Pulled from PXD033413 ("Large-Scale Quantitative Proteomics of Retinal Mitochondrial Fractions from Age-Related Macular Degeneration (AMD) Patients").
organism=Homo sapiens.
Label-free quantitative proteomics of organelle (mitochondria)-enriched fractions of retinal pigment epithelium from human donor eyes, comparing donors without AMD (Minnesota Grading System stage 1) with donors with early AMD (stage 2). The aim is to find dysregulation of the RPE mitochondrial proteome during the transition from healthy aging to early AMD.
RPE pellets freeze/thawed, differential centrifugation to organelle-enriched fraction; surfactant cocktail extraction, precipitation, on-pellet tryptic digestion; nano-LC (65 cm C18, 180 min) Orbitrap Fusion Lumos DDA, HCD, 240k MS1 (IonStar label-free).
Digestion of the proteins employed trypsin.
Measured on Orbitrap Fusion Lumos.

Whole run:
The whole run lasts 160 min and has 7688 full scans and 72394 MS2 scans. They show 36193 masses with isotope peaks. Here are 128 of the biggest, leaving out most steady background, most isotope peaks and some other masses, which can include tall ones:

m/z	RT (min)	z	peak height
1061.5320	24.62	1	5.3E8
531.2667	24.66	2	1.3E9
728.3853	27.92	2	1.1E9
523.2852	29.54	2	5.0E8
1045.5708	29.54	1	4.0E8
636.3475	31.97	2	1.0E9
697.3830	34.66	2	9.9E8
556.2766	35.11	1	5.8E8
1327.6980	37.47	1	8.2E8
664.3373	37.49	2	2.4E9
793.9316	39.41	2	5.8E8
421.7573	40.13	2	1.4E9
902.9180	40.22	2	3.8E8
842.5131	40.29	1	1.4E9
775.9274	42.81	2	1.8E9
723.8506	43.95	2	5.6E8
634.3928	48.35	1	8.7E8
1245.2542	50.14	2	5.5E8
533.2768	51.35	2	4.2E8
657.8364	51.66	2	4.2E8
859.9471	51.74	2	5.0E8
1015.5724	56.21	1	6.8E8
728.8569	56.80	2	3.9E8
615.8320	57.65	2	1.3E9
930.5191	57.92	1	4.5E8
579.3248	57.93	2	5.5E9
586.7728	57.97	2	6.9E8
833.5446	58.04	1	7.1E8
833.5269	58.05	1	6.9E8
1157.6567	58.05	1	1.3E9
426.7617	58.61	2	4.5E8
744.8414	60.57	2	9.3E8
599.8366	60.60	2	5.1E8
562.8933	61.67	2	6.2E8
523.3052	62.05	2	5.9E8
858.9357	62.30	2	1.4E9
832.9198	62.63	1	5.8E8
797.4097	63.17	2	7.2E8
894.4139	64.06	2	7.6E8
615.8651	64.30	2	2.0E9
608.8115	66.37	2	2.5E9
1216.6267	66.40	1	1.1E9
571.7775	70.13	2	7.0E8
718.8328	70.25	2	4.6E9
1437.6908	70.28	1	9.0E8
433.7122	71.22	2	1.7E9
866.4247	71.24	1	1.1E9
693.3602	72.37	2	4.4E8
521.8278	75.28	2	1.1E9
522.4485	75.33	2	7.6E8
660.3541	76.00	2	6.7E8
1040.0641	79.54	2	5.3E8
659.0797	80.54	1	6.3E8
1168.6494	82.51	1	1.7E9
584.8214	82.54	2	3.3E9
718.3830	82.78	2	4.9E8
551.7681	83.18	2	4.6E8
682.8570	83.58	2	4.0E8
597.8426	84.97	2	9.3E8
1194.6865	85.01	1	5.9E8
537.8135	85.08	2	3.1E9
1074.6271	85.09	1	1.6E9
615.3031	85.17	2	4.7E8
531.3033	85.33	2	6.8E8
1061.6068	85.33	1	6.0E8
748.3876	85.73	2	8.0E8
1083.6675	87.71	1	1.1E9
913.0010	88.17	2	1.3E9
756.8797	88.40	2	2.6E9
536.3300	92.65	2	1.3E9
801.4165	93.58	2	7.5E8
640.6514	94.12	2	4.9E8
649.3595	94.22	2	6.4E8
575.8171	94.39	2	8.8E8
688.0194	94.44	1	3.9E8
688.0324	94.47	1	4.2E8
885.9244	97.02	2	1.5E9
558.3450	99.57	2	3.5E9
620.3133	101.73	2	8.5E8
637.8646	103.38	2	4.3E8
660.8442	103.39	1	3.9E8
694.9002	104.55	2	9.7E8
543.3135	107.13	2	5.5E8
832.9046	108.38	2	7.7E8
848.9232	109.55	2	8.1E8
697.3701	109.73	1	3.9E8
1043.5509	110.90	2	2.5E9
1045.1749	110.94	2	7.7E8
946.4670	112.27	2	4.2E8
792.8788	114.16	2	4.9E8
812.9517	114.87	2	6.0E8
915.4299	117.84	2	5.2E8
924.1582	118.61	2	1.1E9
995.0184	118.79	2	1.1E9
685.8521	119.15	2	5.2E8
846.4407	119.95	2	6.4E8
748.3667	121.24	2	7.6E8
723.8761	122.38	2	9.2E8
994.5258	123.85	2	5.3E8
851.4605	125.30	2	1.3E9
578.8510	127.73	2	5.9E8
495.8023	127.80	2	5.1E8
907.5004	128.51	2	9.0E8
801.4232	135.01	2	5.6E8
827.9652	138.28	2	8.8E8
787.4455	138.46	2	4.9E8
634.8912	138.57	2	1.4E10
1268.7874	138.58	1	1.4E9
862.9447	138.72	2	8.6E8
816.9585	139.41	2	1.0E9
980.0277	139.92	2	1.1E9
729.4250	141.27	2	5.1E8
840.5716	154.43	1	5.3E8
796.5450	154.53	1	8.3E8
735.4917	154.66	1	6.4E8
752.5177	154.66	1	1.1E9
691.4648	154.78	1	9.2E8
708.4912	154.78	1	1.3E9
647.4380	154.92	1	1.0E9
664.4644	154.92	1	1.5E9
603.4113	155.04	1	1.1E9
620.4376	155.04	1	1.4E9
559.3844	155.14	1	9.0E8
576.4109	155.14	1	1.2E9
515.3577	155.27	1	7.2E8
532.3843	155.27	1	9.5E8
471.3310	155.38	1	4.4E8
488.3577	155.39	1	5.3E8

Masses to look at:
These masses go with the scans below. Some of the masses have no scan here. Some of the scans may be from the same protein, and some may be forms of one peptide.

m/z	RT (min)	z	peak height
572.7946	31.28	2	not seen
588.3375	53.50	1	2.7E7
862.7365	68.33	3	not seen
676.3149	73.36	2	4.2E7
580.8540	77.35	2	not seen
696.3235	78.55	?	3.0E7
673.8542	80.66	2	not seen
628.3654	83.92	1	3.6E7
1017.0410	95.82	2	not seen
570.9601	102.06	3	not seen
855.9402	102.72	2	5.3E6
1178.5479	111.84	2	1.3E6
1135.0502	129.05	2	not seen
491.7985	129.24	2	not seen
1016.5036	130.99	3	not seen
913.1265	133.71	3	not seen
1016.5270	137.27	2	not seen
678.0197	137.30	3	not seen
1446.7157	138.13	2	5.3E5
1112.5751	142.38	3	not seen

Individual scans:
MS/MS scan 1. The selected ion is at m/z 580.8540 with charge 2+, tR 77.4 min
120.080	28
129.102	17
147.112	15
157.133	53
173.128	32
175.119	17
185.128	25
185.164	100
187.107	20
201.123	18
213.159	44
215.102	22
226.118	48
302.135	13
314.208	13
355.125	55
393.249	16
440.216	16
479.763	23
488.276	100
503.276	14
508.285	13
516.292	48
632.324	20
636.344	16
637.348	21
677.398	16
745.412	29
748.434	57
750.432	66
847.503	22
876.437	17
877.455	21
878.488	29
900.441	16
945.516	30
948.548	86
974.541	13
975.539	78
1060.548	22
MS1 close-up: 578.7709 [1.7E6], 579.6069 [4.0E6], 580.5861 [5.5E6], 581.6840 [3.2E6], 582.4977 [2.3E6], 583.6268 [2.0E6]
Fragment assignments: y1 +K 147.112, y3 +FV 393.249, y6 +NAV 677.398, y7 +A 748.434, y8 +V 847.503, y9 +T 948.548, b2 +IV 213.159, b3 +T 314.208, y1-H2O 129.102, a2 185.164, imm. F 120.080
Suggested sequence: IVTVANAVFVK (prob. 99%)
From: Glia-derived nexin (SERPINE2, P07093)

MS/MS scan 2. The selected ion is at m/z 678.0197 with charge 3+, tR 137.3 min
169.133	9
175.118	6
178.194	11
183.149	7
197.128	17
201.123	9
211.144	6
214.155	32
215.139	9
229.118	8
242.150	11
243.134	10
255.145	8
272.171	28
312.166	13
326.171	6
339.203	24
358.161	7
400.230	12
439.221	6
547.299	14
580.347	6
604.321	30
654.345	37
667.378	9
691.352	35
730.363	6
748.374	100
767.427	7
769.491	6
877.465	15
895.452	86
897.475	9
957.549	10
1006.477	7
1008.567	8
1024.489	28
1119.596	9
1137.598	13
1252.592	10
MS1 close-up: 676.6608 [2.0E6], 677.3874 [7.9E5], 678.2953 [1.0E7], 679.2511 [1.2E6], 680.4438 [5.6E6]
Fragment assignments: y1 +R 175.118, y2 +P 272.171, y3 +Q 400.230, y4 +F 547.299, y5 +G 604.321, y6 +S 691.352, y7 +G 748.374, y8 +F 895.452, y9 +E 1024.489, y11 +DL 1252.592, b2 +QI 242.150, b3 +P 339.203, b5 +LQ 580.347, b6 +S 667.378, b9 +LDL 1008.567, y2-NH3 255.145, y7-H2O 730.363, y8-H2O^2 439.221, y9-H2O 1006.477, b10-H2O 1119.596, a2 214.155, internal IP-CO 183.149, internal SL 201.123, internal IP 211.144, internal LE-CO 215.139, internal LD 229.118, internal LE 243.134, internal DLE 358.161, internal PLQSLD 654.345
Suggested sequence: QIPLQSLDLEFGSGFQPR (prob. 99%)
From: ER membrane protein complex subunit 1 (EMC1, Q8N766)

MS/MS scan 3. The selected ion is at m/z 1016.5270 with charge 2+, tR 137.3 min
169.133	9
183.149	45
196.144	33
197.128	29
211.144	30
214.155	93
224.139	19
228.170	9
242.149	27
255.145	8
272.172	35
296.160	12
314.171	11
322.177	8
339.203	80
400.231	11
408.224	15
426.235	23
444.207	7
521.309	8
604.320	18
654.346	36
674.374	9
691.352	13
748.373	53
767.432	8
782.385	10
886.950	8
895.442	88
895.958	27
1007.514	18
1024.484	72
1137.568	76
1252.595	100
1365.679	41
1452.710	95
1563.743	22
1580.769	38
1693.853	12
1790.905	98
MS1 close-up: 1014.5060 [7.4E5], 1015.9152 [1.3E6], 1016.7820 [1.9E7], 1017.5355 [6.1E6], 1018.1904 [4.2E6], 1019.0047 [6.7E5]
The same neutral mass as scan 2, at another charge and at about the same time. Shared peaks include that scan's y2, y3, y5, y6, y7, y8, y9 and y11.
Fragment assignments: y2 +PR 272.172, y3 +Q 400.231, y5 +GF 604.320, y6 +S 691.352, y7 +G 748.373, y8 +F 895.442, y9 +E 1024.484, y10 +L 1137.568, y11 +D 1252.595, y12 +L 1365.679, y13 +S 1452.710, y14 +Q 1580.769, y15 +L 1693.853, y16 +P 1790.905, y16^2 895.958, b2 +QI 242.149, b3 +P 339.203, y2-NH3 255.145, y14-NH3 1563.743, y16-H2O^2 886.950, b2-H2O 224.139, b3-NH3 322.177, a2 214.155, precursor-H2O^2 1007.514, internal IP-CO 183.149, internal IP 211.144, internal PLQS 426.235, internal QSLD 444.207, internal PLQSLD 654.346
Suggested sequence: QIPLQSLDLEFGSGFQPR (prob. 99%)
From: ER membrane protein complex subunit 1 (EMC1, Q8N766)

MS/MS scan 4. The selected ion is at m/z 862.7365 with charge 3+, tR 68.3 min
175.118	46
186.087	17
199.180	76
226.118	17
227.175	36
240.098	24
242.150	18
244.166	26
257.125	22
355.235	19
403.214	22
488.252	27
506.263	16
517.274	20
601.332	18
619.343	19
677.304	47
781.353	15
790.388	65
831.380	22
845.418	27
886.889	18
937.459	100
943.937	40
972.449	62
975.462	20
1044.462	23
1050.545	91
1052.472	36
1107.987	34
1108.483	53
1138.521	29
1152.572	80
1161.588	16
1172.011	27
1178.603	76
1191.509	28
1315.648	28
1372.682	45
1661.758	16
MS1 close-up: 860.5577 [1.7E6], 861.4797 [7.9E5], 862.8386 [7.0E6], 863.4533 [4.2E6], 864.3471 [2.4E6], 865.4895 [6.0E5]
Fragment assignments: y1 +R 175.118, y4 +NVE 517.274, y5 +C(cam) 677.304, y6 +L 790.388, y7 +F 937.459, y8 +L 1050.545, y9 +Q 1178.603, y10 +H 1315.648, y11 +G 1372.682, y13 +C(cam)E 1661.758, y13^2 831.380, y15^2 +PQ 943.937, y16^2 +G 972.449, y17^2 +C(cam) 1052.472, b2 +LL 227.175, b3 +Q 355.235, y14-NH3^2 886.889, y18-NH3^2 1107.987, y19-NH3^2 1172.011, a2 199.180, internal PQ 226.118, internal LQ 242.150, internal QQ 257.125, y18-NH3^2+i 1108.483
Suggested sequence: LLQQC(cam)GPQC(cam)EGHQLFLC(cam)NVER (prob. 99%)
From: GPI-N-acetylgalactosamine transferase PGAP4 (PGAP4, Q9BRR3)

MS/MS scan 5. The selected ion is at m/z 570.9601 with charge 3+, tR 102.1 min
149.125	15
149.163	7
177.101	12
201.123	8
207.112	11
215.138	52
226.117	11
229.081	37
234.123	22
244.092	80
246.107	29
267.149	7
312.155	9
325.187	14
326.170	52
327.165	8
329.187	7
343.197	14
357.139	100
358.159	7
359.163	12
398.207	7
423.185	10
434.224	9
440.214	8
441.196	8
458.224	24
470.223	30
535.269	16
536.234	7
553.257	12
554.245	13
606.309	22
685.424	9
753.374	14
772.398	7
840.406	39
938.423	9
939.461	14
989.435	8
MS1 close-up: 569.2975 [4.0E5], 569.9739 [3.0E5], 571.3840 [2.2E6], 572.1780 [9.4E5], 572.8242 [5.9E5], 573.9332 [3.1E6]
Fragment assignments: y4 434.224, y5 +T 535.269, y6 +A 606.309, y7 +F 753.374, y8 +S 840.406, y9 +V 939.461, b7 772.398, a2 234.123
Suggested sequence: NFPQTALVSFATTGEK (prob. 90%)
From: ER membrane protein complex subunit 1 (EMC1, Q8N766)

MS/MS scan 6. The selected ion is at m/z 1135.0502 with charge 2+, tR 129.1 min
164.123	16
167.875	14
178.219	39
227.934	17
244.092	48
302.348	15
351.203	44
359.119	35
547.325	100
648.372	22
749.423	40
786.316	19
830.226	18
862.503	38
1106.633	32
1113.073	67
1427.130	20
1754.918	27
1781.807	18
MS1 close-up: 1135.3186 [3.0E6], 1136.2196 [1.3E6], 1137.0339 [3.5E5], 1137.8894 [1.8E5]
Fragment assignments: y3 +FGK 351.203, y5 +PV 547.325, y6 +T 648.372, y7 +T 749.423, y8 +L 862.503, b2 +NE 244.092, b3 +D 359.119
Suggested sequence: NEDLN(deam)AEDVYSRLTTPVFGK (prob. 90%)
From: Lanosterol 14-alpha demethylase (CYP51A1, Q16850)

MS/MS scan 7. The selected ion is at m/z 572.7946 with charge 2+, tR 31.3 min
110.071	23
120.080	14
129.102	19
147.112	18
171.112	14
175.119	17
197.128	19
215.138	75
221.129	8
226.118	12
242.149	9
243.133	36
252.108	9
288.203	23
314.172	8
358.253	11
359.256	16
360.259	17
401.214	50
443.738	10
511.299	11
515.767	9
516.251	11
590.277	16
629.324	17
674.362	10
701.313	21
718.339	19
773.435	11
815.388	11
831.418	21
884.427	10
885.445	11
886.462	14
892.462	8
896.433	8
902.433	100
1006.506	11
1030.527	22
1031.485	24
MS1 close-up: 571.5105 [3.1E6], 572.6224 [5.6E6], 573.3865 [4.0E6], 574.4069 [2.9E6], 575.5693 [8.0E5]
Fragment assignments: y1 +K 147.112, y5 590.277, y6 +Q 718.339, y7 +L 831.418, b2 +EL 243.133, b3 +A 314.172, y1-H2O 129.102, y6-NH3 701.313, a2 215.138
Suggested sequence: ELALQQEEGK (prob. 98%)
From: Mitochondrial chaperone BCS1 (BCS1L, Q9Y276)
Likely interfering peptide: IGAEVYHNLK, charge 2, m/z 572.31; its peaks: b2 171.112, b3 242.149, y4 511.299, y5 674.362, y6 773.435, b8 884.427, y9 1030.527

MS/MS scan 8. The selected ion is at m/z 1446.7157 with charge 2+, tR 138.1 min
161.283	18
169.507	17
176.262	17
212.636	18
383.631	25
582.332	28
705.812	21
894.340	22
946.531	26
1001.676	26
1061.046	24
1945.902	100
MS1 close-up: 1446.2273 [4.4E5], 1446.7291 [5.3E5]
Fragment assignments: y6 582.332, y18 1945.902, b9 946.531
Suggested sequence: LSPSLYSVVPASQC(cam)C(cam)TPAMLFPAPAAR picked at isotope +1 (prob. 60%)
From: GPI-N-acetylgalactosamine transferase PGAP4 (PGAP4, Q9BRR3), if the peptide is right

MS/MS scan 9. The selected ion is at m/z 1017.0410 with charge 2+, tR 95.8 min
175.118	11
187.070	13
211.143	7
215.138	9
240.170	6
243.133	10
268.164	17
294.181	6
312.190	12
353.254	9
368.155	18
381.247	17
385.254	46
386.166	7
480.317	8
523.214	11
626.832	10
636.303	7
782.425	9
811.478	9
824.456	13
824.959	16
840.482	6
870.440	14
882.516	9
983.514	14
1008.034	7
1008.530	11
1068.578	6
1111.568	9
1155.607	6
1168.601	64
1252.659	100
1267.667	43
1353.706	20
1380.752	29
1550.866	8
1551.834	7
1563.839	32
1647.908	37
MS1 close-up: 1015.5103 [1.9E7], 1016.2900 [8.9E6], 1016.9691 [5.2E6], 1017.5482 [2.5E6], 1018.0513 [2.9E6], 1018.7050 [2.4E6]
Fragment assignments: y1 +R 175.118, y3 +PL 385.254, y7 870.440, y8 +I 983.514, y9 +Q 1111.568, y10 +G 1168.601, y11 +V 1267.667, y12 +L 1380.752, y14 +GL 1550.866, y15 +P 1647.908, y15^2 824.456, b4 386.166, b4-H2O 368.155, b6-NH3 523.214, b7-NH3 636.303, precursor-H2O^2 1008.034, precursor-NH3^2 1008.530, internal GE 187.070, internal PL 211.143, internal PGL 268.164, internal PGLL 381.247, internal PGLLV 480.317, y15^2+i 824.959
Suggested sequence: QAGEPGLLVGQINQQDPLR (prob. 99%)
From: Long-chain fatty acid transport protein 1 (SLC27A1, Q6PCB7)

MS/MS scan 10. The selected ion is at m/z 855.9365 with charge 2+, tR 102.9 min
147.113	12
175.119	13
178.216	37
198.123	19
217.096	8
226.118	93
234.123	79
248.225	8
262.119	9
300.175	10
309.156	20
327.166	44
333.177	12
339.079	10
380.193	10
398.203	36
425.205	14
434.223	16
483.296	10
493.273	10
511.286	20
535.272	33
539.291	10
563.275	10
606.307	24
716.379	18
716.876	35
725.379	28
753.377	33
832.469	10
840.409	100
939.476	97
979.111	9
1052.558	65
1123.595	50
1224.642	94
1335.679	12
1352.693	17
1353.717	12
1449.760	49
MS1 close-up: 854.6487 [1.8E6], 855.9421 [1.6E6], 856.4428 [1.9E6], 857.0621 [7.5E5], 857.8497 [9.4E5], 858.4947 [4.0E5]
The same neutral mass as scan 5, at another charge. The peaks in common include scan 5's y4, y5, y6, y7, y8 and y9.
Fragment assignments: y1 +K 147.113, y3 +GE 333.177, y4 +T 434.223, y5 +T 535.272, y6 +A 606.307, y7 +F 753.377, y8 +S 840.409, y9 +V 939.476, y10 +L 1052.558, y11 +A 1123.595, y12 +T 1224.642, y13 +Q 1352.693, y14 +P 1449.760, y14^2 725.379, b2 +NF 262.119, y13-NH3 1335.679, y14-H2O^2 716.379, y14-NH3^2 716.876, a2 234.123, internal PQ-CO 198.123, internal PQ 226.118, internal PQT-H2O 309.156, internal PQT 327.166, internal PQTA 398.203, internal PQTAL 511.286
Suggested sequence: NFPQTALVSFATTGEK (prob. 99%)
From: ER membrane protein complex subunit 1 (EMC1, Q8N766)

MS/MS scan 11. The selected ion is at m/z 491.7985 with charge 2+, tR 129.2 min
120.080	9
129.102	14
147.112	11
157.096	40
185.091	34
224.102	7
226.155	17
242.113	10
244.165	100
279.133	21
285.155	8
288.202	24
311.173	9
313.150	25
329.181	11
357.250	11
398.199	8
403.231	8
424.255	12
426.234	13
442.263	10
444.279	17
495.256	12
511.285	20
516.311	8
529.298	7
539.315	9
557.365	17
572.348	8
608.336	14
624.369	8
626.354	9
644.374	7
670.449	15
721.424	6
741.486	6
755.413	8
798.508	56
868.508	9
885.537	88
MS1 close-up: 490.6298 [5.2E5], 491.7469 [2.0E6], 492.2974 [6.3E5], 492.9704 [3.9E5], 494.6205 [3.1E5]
Fragment assignments: y1 +K 147.112, y2 +P 244.165, y3 +L 357.250, y4 +S 444.279, y5 +L 557.365, y6 +I 670.449, y7 +A 741.486, y8 +G 798.508, y9 +S 885.537, b2 +PS 185.091, b3 +G 242.113, b4 +A 313.150, b5 +I 426.234, b6 +L 539.315, b7 +S 626.354, y1-H2O 129.102, y2-H2O 226.155, y9-NH3 868.508, b3-H2O 224.102, b7-H2O 608.336, b8-H2O 721.424, a2 157.096, a4 285.155, internal SGAI 329.181
Suggested sequence: PSGAILSLPK (prob. 99%)
From: ER membrane protein complex subunit 1 (EMC1, Q8N766)

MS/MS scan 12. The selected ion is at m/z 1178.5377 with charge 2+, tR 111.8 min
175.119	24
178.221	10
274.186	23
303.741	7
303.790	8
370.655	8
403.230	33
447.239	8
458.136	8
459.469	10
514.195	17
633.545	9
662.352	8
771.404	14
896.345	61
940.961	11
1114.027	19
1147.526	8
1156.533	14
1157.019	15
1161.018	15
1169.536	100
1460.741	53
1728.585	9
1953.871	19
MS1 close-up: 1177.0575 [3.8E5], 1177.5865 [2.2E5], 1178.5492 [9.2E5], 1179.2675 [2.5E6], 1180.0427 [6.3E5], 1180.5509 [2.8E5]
Fragment assignments: -
Suggested sequence: not identified

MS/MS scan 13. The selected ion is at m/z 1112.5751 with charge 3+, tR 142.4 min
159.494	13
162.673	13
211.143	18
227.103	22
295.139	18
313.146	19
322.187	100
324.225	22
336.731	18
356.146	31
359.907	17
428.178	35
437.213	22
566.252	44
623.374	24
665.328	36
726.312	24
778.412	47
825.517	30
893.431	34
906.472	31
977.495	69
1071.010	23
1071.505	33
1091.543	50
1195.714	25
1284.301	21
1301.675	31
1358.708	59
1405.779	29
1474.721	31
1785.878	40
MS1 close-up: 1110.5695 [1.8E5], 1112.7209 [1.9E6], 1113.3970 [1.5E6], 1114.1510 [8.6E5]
Fragment assignments: y2 +FR 322.187, y3 +D 437.213, y4 +E 566.252, y5 +V 665.328, y6 +L 778.412, y7 +Q 906.472, y8 +A 977.495, y9 +N 1091.543, y11 +PL 1301.675, y12 +G 1358.708, y16 1785.878, y16^2 893.431, y19^2 +PEE 1071.010, b7 825.517, b11 1195.714, internal PL 211.143, internal PE 227.103, internal PLL 324.225, internal PEE 356.146, internal PSQD 428.178, internal PLLIGE 623.374, y19^2+i 1071.505
Suggested sequence: FLQPLLIGELAPEEPSQDGPLNAQLVEDFR (prob. 90%)
From: Fatty acid desaturase 3 (FADS3, Q9Y5Q0)

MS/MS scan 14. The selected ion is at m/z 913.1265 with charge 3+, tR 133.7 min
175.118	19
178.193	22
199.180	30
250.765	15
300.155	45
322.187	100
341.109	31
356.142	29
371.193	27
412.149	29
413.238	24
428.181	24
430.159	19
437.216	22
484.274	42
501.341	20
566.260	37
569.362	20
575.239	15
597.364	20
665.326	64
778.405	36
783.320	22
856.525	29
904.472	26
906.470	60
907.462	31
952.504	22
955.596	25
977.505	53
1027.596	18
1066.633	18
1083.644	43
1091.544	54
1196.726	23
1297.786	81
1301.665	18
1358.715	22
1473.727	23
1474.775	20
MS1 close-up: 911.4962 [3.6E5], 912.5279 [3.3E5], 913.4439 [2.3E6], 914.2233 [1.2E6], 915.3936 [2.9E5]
Against scan 13, the neutral mass is about 598.35 Da lighter. Recurring here: scan 13's y4, y5, y6, y7, y8, y9, y11 and y12. Moved by the same mass: scan 13's b11 to 597.364 (b6 here).
Fragment assignments: y1 +R 175.118, y2 +F 322.187, y3 +D 437.216, y4 +E 566.260, y5 +V 665.326, y6 +L 778.405, y7 +Q 906.470, y8 +A 977.505, y9 +N 1091.544, y11 +PL 1301.665, y12 +G 1358.715, y13 +D 1473.727, b4 413.238, b6 +LA 597.364, b9 +PEE 952.504, a2 199.180, a6 569.362, precursor-NH3^3 907.462, internal IGE 300.155, internal PEE 356.142, internal GELA 371.193, internal PSQD 428.181
Suggested sequence: LIGELAPEEPSQDGPLNAQLVEDFR (prob. 99%)
From: Fatty acid desaturase 3 (FADS3, Q9Y5Q0)

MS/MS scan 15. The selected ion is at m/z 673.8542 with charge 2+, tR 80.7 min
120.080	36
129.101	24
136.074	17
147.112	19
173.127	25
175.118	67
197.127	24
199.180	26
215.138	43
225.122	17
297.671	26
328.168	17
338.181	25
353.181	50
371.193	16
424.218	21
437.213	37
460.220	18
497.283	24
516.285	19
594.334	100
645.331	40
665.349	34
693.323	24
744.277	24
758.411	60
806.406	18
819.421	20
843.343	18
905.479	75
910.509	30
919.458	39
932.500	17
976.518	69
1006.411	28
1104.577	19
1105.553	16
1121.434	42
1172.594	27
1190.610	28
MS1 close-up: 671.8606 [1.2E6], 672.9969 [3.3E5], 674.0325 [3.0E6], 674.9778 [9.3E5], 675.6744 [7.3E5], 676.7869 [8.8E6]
Fragment assignments: y1 +R 175.118, y4 +QVN 516.285, y5 +E 645.331, y6 +L 758.411, y7 +F 905.479, y8 +A 976.518, y9 +Q 1104.577, b3 +ELQ 371.193, b10 1172.594, b2-H2O 225.122, b3-H2O 353.181, b4-H2O 424.218, a2 215.138, precursor-NH3^2 665.349, imm. F 120.080
Suggested sequence: ELQAFLEQVNR (prob. 99%)
From: Microtubule cross-linking factor 1 (MTCL1, Q9Y4B5)
Likely interfering peptide: LLDYVMC(cam)DYR, charge 2, m/z 674.31; its peaks: y2 338.181, y5 744.277, y6 843.343, y7 1006.411, y8 1121.434

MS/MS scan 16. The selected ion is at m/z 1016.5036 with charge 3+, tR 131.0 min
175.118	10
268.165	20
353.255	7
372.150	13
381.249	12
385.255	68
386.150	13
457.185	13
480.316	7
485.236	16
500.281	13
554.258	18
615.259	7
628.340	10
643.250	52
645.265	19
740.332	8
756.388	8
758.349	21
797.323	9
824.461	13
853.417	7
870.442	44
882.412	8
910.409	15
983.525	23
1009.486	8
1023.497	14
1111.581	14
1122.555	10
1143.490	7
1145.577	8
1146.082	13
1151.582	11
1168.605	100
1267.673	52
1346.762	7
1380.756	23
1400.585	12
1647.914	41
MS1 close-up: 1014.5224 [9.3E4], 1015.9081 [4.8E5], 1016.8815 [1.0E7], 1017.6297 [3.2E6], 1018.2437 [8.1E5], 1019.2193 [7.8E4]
Relative to scan 9, the neutral mass is about 1014.42 Da heavier. Shared peaks include that scan's y7, y8, y9, y10, y11, y12, y15 and y15^2. Moved by the same mass: that scan's b4 to 1400.585 (b13 here).
Fragment assignments: y1 +R 175.118, y3 +PL 385.255, y4 +D 500.281, y5 +Q 628.340, y7 +NQ 870.442, y8 +I 983.525, y9 +Q 1111.581, y10 +G 1168.605, y11 +V 1267.673, y12 +L 1380.756, y15 +PGL 1647.914, y15^2 824.461, y21^2 1145.577, b4 372.150, b5 +L 485.236, b6 +C(cam) 645.265, b7 +I 758.349, b10 +PC(cam)Q 1143.490, b13 +AGE 1400.585, y7-NH3 853.417, y10-NH3 1151.582, b7-H2O 740.332, internal PGL 268.165, internal PGLL 381.249, internal PC(cam)Q 386.150, internal PC(cam)QA 457.185, internal PGLLV 480.316, internal PC(cam)QAGE 643.250, y21^2+i 1146.082
Suggested sequence: DAQGLC(cam)IPC(cam)QAGEPGLLVGQINQQDPLR (prob. 99%)
From: Long-chain fatty acid transport protein 1 (SLC27A1, Q6PCB7)

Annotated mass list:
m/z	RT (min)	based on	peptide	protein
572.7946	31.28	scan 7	ELALQQEEGK	BCS1L
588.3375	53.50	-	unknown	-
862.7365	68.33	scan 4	LLQQC(cam)GPQC(cam)EGHQLFLC(cam)NVER	PGAP4
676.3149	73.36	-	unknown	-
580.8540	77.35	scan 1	IVTVANAVFVK	SERPINE2
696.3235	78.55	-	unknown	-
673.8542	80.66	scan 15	ELQAFLEQVNR	MTCL1
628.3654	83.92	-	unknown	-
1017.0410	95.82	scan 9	QAGEPGLLVGQINQQDPLR	SLC27A1
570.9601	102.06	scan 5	NFPQTALVSFATTGEK	EMC1
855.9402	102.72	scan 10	NFPQTALVSFATTGEK	EMC1
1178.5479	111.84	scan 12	unknown	-
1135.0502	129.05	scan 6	NEDLN(deam)AEDVYSRLTTPVFGK	CYP51A1
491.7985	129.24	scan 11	PSGAILSLPK	EMC1
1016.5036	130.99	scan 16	DAQGLC(cam)IPC(cam)QAGEPGLLVGQINQQDPLR	SLC27A1
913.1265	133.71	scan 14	LIGELAPEEPSQDGPLNAQLVEDFR	FADS3
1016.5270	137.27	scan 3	QIPLQSLDLEFGSGFQPR	EMC1
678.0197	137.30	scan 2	QIPLQSLDLEFGSGFQPR	EMC1
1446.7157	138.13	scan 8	LSPSLYSVVPASQC(cam)C(cam)TPAMLFPAPAAR picked at isotope +1 (uncertain)	PGAP4, if the peptide is right
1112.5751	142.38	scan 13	FLQPLLIGELAPEEPSQDGPLNAQLVEDFR	FADS3

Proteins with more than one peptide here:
- Scans 2, 3, 5, 10 and 11: 3 peptides of ER membrane protein complex subunit 1 (EMC1, Q8N766). These scans cover residues 258-275, 315-330 and 866-875 of its 993 residues.
- Scans 9 and 16: 2 peptides of Long-chain fatty acid transport protein 1 (SLC27A1, Q6PCB7). These scans cover residues 434-461 of its 646 residues.
- Scans 13 and 14: 2 peptides of Fatty acid desaturase 3 (FADS3, Q9Y5Q0). These scans cover residues 87-116 of its 445 residues.